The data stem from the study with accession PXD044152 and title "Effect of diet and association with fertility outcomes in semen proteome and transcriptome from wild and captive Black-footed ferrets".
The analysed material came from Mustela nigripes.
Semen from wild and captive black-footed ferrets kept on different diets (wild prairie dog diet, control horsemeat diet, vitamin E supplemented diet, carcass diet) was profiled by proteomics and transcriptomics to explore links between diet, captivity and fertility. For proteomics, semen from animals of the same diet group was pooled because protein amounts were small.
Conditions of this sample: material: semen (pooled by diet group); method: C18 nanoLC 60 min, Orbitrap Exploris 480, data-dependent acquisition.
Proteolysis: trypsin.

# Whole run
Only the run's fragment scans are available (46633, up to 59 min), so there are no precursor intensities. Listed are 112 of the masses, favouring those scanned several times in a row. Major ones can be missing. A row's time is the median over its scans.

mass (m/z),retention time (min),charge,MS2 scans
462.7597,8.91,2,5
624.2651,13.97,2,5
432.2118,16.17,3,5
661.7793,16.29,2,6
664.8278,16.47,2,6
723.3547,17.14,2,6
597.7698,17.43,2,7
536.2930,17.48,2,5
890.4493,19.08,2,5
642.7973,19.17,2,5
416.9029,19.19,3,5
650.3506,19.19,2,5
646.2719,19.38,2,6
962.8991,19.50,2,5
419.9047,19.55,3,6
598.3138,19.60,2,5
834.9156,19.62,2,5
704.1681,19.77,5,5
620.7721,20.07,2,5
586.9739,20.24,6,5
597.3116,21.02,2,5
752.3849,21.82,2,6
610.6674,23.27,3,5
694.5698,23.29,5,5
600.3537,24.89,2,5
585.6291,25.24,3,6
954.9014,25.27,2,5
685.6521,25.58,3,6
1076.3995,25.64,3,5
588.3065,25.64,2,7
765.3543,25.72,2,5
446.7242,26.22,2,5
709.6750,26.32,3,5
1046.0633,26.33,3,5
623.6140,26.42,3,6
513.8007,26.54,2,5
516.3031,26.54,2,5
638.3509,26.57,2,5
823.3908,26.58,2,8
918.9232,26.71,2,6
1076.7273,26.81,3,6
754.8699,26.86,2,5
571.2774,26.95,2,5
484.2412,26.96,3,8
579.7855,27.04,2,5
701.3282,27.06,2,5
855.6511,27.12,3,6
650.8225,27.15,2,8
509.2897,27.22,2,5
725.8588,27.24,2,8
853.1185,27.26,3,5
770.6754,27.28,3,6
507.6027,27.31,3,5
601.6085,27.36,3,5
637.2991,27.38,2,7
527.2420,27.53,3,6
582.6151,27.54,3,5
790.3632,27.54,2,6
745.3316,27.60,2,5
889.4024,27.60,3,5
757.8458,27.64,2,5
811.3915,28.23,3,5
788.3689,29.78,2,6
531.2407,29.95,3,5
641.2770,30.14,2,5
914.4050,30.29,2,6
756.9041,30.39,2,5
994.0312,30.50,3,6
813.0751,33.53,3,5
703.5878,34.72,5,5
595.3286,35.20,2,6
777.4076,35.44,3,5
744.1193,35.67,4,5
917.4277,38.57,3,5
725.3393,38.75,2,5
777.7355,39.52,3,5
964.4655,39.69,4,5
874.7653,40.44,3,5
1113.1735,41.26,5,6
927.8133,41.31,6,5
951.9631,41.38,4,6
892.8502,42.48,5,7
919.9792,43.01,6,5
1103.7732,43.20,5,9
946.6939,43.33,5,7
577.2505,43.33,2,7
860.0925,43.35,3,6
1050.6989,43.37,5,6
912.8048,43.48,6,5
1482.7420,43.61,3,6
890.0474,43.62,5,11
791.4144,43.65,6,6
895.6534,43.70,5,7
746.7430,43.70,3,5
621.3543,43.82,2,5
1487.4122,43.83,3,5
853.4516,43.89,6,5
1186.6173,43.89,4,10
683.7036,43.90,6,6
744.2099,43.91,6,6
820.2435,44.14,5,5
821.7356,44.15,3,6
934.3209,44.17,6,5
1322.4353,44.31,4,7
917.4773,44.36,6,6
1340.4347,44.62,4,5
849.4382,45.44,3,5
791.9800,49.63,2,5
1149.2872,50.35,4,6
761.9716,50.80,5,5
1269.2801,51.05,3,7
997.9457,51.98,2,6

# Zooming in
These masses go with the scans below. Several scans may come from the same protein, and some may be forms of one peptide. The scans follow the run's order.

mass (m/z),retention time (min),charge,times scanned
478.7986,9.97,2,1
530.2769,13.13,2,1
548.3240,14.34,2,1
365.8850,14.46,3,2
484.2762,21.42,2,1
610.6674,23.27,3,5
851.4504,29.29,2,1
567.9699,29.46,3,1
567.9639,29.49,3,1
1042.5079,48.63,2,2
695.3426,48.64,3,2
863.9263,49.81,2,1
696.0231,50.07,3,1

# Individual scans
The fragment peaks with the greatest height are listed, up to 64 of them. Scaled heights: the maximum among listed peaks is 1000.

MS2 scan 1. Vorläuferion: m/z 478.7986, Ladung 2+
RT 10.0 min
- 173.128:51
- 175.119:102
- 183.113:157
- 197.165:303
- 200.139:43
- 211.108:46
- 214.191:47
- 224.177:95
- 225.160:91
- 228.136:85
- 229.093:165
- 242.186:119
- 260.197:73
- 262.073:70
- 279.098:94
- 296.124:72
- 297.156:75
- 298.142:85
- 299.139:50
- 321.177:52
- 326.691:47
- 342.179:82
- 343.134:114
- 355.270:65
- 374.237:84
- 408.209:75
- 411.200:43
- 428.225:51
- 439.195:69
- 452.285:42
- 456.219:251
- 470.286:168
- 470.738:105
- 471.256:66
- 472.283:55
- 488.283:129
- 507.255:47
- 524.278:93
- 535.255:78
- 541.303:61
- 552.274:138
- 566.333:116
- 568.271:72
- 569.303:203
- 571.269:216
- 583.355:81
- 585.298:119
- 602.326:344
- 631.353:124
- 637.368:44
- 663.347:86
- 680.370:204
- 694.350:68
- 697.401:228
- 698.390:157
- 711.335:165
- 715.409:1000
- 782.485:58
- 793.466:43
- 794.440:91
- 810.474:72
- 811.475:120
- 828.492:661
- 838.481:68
Candidate peptides:
1. KLLNNNIK [99%]
From: Sperm equatorial segment protein 1 (SPESP1, M3XMB1, Mustela putorius)
Ion assignments: 200.139 is int. LN-CO, 214.191 is a2, 224.177 is b2-H2O, 225.160 is b2-NH3, 228.136 is int. LN, 229.093 is int. NN, 242.186 is b2, 260.197 is y2, 342.179 is int. LNN, 343.134 is int. NNN, 355.270 is b3, 374.237 is y3, 452.285 is b4-NH3, 456.219 is int. LNNN, 470.286 is precursor-NH3(2+), 471.256 is y4-NH3, 488.283 is y4, 566.333 is b5-NH3, 583.355 is b5, 585.298 is y5-NH3, 602.326 is y5, 680.370 is b6-NH3, 697.401 is b6, 715.409 is y6, 782.485 is a7, 810.474 is b7, 828.492 is y7

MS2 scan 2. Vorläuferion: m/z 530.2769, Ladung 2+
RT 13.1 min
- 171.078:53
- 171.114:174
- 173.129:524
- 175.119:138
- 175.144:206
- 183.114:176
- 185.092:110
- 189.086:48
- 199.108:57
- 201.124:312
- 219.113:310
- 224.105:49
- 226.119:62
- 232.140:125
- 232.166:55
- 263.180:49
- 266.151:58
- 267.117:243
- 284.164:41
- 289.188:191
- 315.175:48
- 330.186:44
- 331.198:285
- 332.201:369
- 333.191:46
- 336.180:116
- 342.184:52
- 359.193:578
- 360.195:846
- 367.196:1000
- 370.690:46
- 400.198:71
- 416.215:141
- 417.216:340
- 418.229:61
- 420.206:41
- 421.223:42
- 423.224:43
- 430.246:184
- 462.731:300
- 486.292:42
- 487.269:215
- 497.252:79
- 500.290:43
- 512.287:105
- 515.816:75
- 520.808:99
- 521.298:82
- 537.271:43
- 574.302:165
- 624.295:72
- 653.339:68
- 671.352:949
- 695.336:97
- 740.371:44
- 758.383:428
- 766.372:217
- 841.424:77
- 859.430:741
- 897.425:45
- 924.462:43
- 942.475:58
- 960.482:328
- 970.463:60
Candidate peptides:
1. VTTSPSGPWK [99%]
From: Transmembrane protein 89 (TMEM89, A0A8U0SZD5, Mustela putorius)
Ion assignments: 173.129 is a2, 183.114 is b2-H2O, 201.124 is b2, 284.164 is b3-H2O, 333.191 is y2, 336.180 is y6(2+), 370.690 is y7-H2O(2+), 430.246 is y3, 487.269 is y4, 574.302 is y5, 653.339 is y6-H2O, 671.352 is y6, 740.371 is y7-H2O, 758.383 is y7, 841.424 is y8-H2O, 859.430 is y8, 942.475 is y9-H2O, 960.482 is y9

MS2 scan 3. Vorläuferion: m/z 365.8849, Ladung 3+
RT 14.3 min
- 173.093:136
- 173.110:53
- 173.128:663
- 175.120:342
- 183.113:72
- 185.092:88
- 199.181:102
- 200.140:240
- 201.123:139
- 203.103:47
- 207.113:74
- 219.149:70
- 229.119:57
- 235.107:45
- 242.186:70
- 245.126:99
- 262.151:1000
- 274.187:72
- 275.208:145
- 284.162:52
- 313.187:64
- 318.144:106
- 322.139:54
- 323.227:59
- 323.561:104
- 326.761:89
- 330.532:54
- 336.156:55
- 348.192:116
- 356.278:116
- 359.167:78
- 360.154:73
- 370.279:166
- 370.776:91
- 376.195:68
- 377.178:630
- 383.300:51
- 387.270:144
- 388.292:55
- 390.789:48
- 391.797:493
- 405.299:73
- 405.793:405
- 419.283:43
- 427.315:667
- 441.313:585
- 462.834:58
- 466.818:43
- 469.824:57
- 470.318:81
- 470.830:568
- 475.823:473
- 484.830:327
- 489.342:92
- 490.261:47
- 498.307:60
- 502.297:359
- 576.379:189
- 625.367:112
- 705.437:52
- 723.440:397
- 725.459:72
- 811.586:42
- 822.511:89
Candidate peptides:
1. ATTVFSTLKK [90%]
From: Sperm equatorial segment protein 1 (SPESP1, M3XMB1, Mustela putorius)
Ion assignments: 173.093 is b2, 275.208 is y2, 388.292 is y3, 489.342 is y4, 576.379 is y5, 705.437 is y6-H2O, 723.440 is y6, 822.511 is y7

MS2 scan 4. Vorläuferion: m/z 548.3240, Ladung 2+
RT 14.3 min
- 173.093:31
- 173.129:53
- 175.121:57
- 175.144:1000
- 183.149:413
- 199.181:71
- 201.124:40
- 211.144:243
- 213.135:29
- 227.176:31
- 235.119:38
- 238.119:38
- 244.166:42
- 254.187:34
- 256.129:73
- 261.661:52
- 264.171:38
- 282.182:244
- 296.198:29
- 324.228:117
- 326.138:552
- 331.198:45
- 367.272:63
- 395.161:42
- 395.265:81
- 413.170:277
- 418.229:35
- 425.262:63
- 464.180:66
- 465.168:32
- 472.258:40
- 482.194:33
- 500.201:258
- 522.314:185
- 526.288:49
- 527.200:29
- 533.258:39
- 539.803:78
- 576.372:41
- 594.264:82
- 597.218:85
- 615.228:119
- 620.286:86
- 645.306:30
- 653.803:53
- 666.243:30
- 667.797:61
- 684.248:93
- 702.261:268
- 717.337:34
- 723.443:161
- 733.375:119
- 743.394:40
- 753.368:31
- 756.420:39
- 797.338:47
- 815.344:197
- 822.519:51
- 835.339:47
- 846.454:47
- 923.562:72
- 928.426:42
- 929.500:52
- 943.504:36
The same neutral mass as scan 3, in a different charge state and at about the same time. The peaks in common include that scan's b2, y5, y6 and y7.
Candidate peptides:
1. ATTVFSTLKK [90%]
From: Sperm equatorial segment protein 1 (SPESP1, M3XMB1, Mustela putorius)
Ion assignments: 173.093 is b2, 256.129 is b3-H2O, 539.803 is precursor-NH3(2+), 576.372 is y5, 723.443 is y6, 822.519 is y7, 923.562 is y8

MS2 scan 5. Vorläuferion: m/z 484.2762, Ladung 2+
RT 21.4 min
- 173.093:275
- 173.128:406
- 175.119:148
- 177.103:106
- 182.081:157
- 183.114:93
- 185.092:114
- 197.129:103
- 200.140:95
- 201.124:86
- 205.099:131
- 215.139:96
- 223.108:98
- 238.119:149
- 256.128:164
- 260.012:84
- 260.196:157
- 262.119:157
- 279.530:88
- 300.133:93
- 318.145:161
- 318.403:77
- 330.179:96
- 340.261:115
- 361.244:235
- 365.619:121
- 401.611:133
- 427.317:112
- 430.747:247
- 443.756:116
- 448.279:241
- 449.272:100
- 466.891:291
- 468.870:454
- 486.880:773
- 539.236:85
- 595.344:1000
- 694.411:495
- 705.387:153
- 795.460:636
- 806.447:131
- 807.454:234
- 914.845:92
Relative to scan 3, this peptide measures about 128.10 Da lighter. Recurring here: that scan's b2. Moved by the same mass: scan 3's y3 to 260.196 (y2 here), y4 to 361.244 (y3 here), y5 to 448.279 (y4 here), y6 to 595.344 (y5 here), y7 to 694.411 (y6 here).
Candidate peptides:
1. ATTVFSTLK [99%]
From: Sperm equatorial segment protein 1 (SPESP1, M3XMB1, Mustela putorius)
Ion assignments: 173.093 is b2, 256.128 is b3-H2O, 260.196 is y2, 361.244 is y3, 448.279 is y4, 595.344 is y5, 694.411 is y6, 795.460 is y7

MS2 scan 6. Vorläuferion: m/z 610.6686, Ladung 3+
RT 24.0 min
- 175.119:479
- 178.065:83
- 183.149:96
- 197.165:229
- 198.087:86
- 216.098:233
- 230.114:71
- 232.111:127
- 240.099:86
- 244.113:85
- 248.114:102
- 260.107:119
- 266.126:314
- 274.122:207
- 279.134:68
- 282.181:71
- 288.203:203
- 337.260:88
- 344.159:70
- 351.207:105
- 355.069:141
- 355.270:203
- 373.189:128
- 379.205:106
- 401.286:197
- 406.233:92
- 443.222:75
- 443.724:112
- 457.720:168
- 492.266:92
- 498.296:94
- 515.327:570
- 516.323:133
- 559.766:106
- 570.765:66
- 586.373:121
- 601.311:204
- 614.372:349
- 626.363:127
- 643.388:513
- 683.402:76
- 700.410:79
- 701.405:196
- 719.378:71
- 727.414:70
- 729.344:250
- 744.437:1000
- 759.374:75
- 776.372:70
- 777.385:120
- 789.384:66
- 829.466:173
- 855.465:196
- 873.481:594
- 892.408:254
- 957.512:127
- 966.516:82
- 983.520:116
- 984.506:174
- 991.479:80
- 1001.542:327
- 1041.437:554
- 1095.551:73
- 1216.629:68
Candidate peptides:
1. KILC(+57.02)VSQQETQNLIR [99%]
From: Sperm equatorial segment protein 1 (SPESP1, M3XMB1, Mustela putorius)
Ion assignments: 175.119 is y1, 198.087 is int. SQ-H2O, 216.098 is int. SQ, 230.114 is int. TQ, 232.111 is int. C(+57.02)V-CO, 260.107 is int. C(+57.02)V, 274.122 is int. LC(+57.02), 288.203 is y2, 337.260 is b3-H2O, 344.159 is int. SQQ, 351.207 is b6(2+), 355.270 is b3, 373.189 is int. LC(+57.02)V, 401.286 is y3, 406.233 is b7-H2O(2+), 443.222 is int. VSQQ, 492.266 is y8-H2O(2+), 498.296 is y4-NH3, 515.327 is y4, 586.373 is a5, 614.372 is b5, 626.363 is y5-NH3, 643.388 is y5, 683.402 is b6-H2O, 701.405 is b6, 727.414 is y6-NH3, 744.437 is y6, 829.466 is b7, 855.465 is y7-H2O, 873.481 is y7, 957.512 is b8, 983.520 is y8-H2O, 984.506 is y8-NH3, 1001.542 is y8, 1216.629 is y10

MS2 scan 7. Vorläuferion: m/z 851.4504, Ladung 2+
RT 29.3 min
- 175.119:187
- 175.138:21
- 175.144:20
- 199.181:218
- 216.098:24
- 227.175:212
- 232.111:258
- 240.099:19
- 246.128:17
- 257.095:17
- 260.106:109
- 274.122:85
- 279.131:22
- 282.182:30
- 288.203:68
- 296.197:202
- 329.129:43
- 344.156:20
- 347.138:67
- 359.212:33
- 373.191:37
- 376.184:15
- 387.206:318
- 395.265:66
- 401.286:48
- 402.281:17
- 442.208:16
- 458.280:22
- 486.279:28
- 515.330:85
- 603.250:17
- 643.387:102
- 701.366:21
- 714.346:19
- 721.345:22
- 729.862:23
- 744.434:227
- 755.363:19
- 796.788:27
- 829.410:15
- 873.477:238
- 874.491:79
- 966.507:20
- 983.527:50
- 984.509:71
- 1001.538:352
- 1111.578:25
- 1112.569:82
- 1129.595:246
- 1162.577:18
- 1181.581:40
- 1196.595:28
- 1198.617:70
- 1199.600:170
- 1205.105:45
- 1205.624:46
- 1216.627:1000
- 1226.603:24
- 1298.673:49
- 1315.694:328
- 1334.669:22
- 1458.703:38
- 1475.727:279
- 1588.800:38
Relative to scan 6, this peptide measures about 128.10 Da lighter. Recurring here: scan 6's y2, y3, y4, y5, y6, y7, y8 and y10. Moved by the same mass: scan 6's b3 to 227.175 (b2 here), b5 to 486.279 (b4 here), b7 to 701.366 (b6 here).
Candidate peptides:
1. ILC(+57.02)VSQQETQNLIR [99%]
From: Sperm equatorial segment protein 1 (SPESP1, M3XMB1, Mustela putorius)
Ion assignments: 175.119 is y1, 199.181 is a2, 216.098 is int. SQ, 227.175 is b2, 232.111 is int. C(+57.02)V-CO, 246.128 is int. LC(+57.02)-CO, 260.106 is int. C(+57.02)V, 274.122 is int. LC(+57.02), 288.203 is y2, 329.129 is int. C(+57.02)VS-H2O, 344.156 is int. SQQ, 347.138 is int. C(+57.02)VS, 359.212 is a3, 373.191 is int. LC(+57.02)V, 387.206 is b3, 401.286 is y3, 458.280 is a4, 486.279 is b4, 515.330 is y4, 643.387 is y5, 701.366 is b6, 744.434 is y6, 873.477 is y7, 983.527 is y8-H2O, 984.509 is y8-NH3, 1001.538 is y8, 1111.578 is y9-H2O, 1112.569 is y9-NH3, 1129.595 is y9, 1198.617 is y10-H2O, 1199.600 is y10-NH3, 1216.627 is y10, 1298.673 is y11-NH3, 1315.694 is y11, 1458.703 is y12-NH3, 1475.727 is y12, 1588.800 is y13

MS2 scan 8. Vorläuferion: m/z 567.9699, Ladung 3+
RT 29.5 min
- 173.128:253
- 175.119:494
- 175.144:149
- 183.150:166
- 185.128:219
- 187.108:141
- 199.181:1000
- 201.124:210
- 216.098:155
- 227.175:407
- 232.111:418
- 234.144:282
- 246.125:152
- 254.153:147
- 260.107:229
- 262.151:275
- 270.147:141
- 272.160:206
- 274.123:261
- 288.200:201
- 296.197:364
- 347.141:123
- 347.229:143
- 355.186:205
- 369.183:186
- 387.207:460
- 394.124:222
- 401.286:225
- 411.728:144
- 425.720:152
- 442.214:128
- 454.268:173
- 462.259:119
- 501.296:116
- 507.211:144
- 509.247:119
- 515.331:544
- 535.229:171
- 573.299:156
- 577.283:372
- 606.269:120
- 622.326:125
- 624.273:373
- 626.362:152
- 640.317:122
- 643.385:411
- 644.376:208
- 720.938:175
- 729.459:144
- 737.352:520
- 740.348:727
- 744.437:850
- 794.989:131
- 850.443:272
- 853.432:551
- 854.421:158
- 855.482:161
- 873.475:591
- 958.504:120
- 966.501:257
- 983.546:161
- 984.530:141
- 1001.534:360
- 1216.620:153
Same neutral mass as scan 7, in a different charge state and at about the same time. Shared peaks include that scan's y2, y3, y4, y5, y6, y7, y8 and y10.
Candidate peptides:
1. ILC(+57.02)VSQQETQNLIR [99%]
From: Sperm equatorial segment protein 1 (SPESP1, M3XMB1, Mustela putorius)
Ion assignments: 175.119 is y1, 199.181 is a2, 227.175 is b2, 288.200 is y2, 387.207 is b3, 401.286 is y3, 515.331 is y4, 573.299 is b5, 626.362 is y5-NH3, 643.385 is y5, 744.437 is y6, 855.482 is y7-H2O, 873.475 is y7, 983.546 is y8-H2O, 984.530 is y8-NH3, 1001.534 is y8, 1216.620 is y10

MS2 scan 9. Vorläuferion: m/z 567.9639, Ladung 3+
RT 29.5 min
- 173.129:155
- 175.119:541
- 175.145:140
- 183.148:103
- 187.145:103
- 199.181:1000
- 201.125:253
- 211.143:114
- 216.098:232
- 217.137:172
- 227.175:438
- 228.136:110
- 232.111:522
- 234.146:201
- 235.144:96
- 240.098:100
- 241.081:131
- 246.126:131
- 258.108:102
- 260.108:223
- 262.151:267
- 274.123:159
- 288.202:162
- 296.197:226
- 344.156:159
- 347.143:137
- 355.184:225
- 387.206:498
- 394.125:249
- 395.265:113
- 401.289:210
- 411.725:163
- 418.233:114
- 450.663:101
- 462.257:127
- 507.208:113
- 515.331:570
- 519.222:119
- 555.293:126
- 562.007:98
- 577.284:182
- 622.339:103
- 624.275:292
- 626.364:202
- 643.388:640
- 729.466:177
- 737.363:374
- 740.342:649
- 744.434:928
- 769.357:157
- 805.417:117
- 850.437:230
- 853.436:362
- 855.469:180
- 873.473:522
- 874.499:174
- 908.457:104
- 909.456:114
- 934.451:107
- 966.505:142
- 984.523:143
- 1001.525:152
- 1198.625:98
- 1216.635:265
Same neutral mass as scan 7, in a different charge state and at about the same time. The peaks in common include that scan's y2, y3, y4, y5, y6, y7, y8 and y10.
Candidate peptides:
1. ILC(+57.02)VSQQETQNLIR [90%]
From: Sperm equatorial segment protein 1 (SPESP1, M3XMB1, Mustela putorius)
Ion assignments: 175.119 is y1, 199.181 is a2, 216.098 is int. SQ, 227.175 is b2, 228.136 is int. NL, 232.111 is int. C(+57.02)V-CO, 240.098 is int. QE-H2O, 246.126 is int. LC(+57.02)-CO, 258.108 is int. QE, 260.108 is int. C(+57.02)V, 274.123 is int. LC(+57.02), 288.202 is y2, 344.156 is int. SQQ, 387.206 is b3, 401.289 is y3, 515.331 is y4, 555.293 is b5-H2O, 626.364 is y5-NH3, 643.388 is y5, 744.434 is y6, 855.469 is y7-H2O, 873.473 is y7, 984.523 is y8-NH3, 1001.525 is y8, 1198.625 is y10-H2O, 1216.635 is y10

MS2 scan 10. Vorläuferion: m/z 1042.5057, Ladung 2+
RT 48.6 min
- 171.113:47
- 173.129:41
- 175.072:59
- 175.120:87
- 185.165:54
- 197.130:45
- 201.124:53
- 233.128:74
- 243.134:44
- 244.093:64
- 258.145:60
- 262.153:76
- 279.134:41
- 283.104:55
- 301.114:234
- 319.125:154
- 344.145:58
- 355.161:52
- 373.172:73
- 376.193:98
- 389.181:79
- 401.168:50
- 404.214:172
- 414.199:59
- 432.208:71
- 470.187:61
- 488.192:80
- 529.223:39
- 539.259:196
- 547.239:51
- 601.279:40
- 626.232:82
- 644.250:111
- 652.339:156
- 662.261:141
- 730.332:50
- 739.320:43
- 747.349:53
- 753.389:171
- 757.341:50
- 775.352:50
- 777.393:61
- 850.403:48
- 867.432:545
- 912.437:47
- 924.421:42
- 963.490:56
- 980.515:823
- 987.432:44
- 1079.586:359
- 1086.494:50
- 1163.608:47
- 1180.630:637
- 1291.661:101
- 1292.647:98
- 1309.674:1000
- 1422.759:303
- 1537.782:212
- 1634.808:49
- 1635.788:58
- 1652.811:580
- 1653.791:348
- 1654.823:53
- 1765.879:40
Candidate peptides:
1. SSSGIDDIETVINTLYNSR [99%]
From: Sperm equatorial segment protein 1 (SPESP1, M3XMB1, Mustela putorius)
Ion assignments: 171.113 is int. GI, 173.129 is int. TV-CO, 175.072 is b2, 175.120 is y1, 201.124 is int. TV, 243.134 is int. IE, 244.093 is b3-H2O, 258.145 is int. SGI, 262.153 is y2, 301.114 is b4-H2O, 319.125 is b4, 344.145 is int. IDD, 373.172 is int. SGID, 376.193 is y3, 401.168 is int. GIDD, 404.214 is a5, 414.199 is b5-H2O, 432.208 is b5, 529.223 is b6-H2O, 539.259 is y4, 547.239 is b6, 644.250 is b7-H2O, 652.339 is y5, 662.261 is b7, 747.349 is a8, 753.389 is y6, 757.341 is b8-H2O, 775.352 is b8, 850.403 is y7-NH3, 867.432 is y7, 963.490 is y8-NH3, 980.515 is y8, 987.432 is b10-H2O, 1079.586 is y9, 1086.494 is b11-H2O, 1163.608 is y10-NH3, 1180.630 is y10, 1291.661 is y11-H2O, 1292.647 is y11-NH3, 1309.674 is y11, 1422.759 is y12, 1537.782 is y13, 1634.808 is y14-H2O, 1635.788 is y14-NH3, 1652.811 is y14, 1765.879 is y15

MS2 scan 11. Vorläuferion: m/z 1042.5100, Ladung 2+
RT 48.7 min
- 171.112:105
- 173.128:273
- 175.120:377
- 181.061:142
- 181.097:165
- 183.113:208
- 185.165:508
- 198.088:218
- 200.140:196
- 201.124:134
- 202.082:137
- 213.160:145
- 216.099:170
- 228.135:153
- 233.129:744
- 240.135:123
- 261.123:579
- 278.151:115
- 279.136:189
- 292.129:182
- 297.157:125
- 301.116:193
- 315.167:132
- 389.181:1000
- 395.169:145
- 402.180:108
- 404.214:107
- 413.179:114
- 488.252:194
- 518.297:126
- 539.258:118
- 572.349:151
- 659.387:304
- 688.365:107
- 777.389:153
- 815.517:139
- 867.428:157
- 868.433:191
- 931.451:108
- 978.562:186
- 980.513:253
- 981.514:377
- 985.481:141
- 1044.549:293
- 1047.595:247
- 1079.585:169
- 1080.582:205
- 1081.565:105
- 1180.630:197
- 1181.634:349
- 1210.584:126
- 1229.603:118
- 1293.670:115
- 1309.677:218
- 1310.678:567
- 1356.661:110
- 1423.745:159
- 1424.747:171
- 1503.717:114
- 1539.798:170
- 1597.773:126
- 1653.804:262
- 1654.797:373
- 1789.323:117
The same precursor as scan 10 and at about the same time. Shared peaks include scan 10's y1, y4, y7, y8, y9, y10 and y11.
Candidate peptides:
1. SSSGIDDIETVINTLYNSR [90%]
From: Sperm equatorial segment protein 1 (SPESP1, M3XMB1, Mustela putorius)
Ion assignments: 175.120 is y1, 301.116 is b4-H2O, 539.258 is y4, 867.428 is y7, 980.513 is y8, 1079.585 is y9, 1080.582 is y9 13C, 1180.630 is y10, 1309.677 is y11

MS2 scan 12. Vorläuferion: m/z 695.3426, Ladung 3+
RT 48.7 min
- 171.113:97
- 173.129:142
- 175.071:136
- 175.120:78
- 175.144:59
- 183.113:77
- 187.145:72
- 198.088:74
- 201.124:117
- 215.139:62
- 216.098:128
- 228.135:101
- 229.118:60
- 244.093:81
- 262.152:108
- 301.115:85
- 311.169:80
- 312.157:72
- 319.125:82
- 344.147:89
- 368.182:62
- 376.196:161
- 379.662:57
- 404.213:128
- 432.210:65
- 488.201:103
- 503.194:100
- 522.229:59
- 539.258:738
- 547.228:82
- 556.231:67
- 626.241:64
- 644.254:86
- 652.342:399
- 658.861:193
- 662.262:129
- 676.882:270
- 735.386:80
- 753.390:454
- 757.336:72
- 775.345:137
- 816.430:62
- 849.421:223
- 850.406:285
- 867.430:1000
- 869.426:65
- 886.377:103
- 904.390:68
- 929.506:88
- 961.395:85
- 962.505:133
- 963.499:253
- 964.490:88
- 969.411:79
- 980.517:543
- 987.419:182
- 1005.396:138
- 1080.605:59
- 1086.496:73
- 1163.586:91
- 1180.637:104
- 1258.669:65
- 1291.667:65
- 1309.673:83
Same neutral mass as scan 11, at another charge and at about the same time. Recurring here: that scan's y1, y4, y7, y8, y10 and y11.
Candidate peptides:
1. SSSGIDDIETVINTLYNSR [99%]
From: Sperm equatorial segment protein 1 (SPESP1, M3XMB1, Mustela putorius)
Ion assignments: 171.113 is int. GI, 173.129 is int. TV-CO, 175.071 is b2, 175.120 is y1, 183.113 is int. TV-H2O, 187.145 is int. TL-CO, 198.088 is int. NT-H2O, 201.124 is int. TV, 215.139 is int. TL, 216.098 is int. NT, 228.135 is int. IN, 229.118 is int. ID, 244.093 is b3-H2O, 262.152 is y2, 301.115 is b4-H2O, 319.125 is b4, 344.147 is int. IDD, 376.196 is y3, 404.213 is a5, 432.210 is b5, 522.229 is y4-NH3, 539.258 is y4, 547.228 is b6, 644.254 is b7-H2O, 652.342 is y5, 662.262 is b7, 735.386 is y6-H2O, 753.390 is y6, 757.336 is b8-H2O, 775.345 is b8, 849.421 is y7-H2O, 850.406 is y7-NH3, 867.430 is y7, 886.377 is b9-H2O, 904.390 is b9, 962.505 is y8-H2O, 963.499 is y8-NH3, 980.517 is y8, 987.419 is b10-H2O, 1086.496 is b11-H2O, 1180.637 is y10, 1291.667 is y11-H2O, 1309.673 is y11

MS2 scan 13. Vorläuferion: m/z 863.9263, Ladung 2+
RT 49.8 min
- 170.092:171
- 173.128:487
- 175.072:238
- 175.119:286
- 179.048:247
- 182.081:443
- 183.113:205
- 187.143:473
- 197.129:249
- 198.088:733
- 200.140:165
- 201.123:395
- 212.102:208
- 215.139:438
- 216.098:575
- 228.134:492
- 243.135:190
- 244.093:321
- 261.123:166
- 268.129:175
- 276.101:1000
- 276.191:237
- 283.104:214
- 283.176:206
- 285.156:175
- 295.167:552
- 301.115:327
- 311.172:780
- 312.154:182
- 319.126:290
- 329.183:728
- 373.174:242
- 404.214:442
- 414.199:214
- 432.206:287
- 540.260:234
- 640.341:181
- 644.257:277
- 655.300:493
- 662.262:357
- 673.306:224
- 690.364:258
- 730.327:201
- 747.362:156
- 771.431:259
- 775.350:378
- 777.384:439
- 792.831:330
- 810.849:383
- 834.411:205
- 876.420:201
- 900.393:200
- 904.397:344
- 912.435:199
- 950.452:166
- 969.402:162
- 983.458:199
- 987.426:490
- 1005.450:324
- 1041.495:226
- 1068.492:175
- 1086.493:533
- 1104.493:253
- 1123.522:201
Relative to scan 10, the neutral mass is about 357.16 Da lighter. Recurring here: scan 10's b2, b4, b5, b7 and b8.
Candidate peptides:
1. SSSGIDDIETVINTLY [99%]
From: Sperm equatorial segment protein 1 (SPESP1, M3XMB1, Mustela putorius)
Ion assignments: 175.072 is b2, 182.081 is y1, 244.093 is b3-H2O, 295.167 is y2, 301.115 is b4-H2O, 311.172 is int. INT-H2O, 319.126 is b4, 329.183 is int. INT, 373.174 is int. SGID, 404.214 is a5, 414.199 is b5-H2O, 432.206 is b5, 644.257 is b7-H2O, 662.262 is b7, 775.350 is b8, 904.397 is b9, 987.426 is b10-H2O, 1005.450 is b10, 1086.493 is b11-H2O, 1104.493 is b11

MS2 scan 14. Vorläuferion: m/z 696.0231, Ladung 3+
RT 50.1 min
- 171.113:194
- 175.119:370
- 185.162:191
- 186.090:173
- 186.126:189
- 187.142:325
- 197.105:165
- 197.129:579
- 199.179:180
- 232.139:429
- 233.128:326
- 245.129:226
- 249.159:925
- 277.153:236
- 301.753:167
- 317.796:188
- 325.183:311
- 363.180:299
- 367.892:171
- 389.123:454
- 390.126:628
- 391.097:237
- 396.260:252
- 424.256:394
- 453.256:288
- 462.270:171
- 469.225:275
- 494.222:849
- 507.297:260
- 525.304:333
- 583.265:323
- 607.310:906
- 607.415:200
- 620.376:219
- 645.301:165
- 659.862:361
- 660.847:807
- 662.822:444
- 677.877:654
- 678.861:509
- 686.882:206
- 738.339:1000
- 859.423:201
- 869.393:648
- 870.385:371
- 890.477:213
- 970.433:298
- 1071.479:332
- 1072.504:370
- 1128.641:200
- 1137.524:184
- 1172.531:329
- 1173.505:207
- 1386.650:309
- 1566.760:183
Candidate peptides:
1. LYPVAGVTITTTMMLMMGR [99%]
From: Transmembrane protein 89 (TMEM89, A0A8U0SZD5, Mustela putorius)
Ion assignments: 175.119 is y1, 232.139 is y2, 249.159 is a2, 277.153 is b2, 363.180 is y3, 424.256 is int. PVAGV, 494.222 is y4, 525.304 is int. PVAGVT, 607.310 is y5, 738.339 is y6, 869.393 is y7, 970.433 is y8, 1071.479 is y9, 1172.531 is y10, 1386.650 is y12

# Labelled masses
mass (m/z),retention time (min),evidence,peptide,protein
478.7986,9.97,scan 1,KLLNNNIK,SPESP1
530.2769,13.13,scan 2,VTTSPSGPWK,TMEM89
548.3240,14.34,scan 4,ATTVFSTLKK,SPESP1
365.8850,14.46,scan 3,ATTVFSTLKK,SPESP1
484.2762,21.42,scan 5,ATTVFSTLK,SPESP1
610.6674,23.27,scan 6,KILC(+57.02)VSQQETQNLIR,SPESP1
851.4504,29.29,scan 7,ILC(+57.02)VSQQETQNLIR,SPESP1
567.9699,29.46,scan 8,ILC(+57.02)VSQQETQNLIR,SPESP1
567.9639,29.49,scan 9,ILC(+57.02)VSQQETQNLIR,SPESP1
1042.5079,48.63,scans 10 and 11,SSSGIDDIETVINTLYNSR,SPESP1
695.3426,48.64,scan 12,SSSGIDDIETVINTLYNSR,SPESP1
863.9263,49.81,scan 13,SSSGIDDIETVINTLY,SPESP1
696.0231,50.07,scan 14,LYPVAGVTITTTMMLMMGR,TMEM89

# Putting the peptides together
- Scans 1, 3, 4, 5, 6, 7, 8, 9, 10, 11, 12 and 13: 7 peptides of Sperm equatorial segment protein 1 (SPESP1, M3XMB1, Mustela putorius). These scans cover residues 293-311 and 331-362 of its 370 residues.
- Scans 2 and 14: 2 peptides of Transmembrane protein 89 (TMEM89, A0A8U0SZD5, Mustela putorius). These scans cover residues 99-117 and 135-144 of its 192 residues.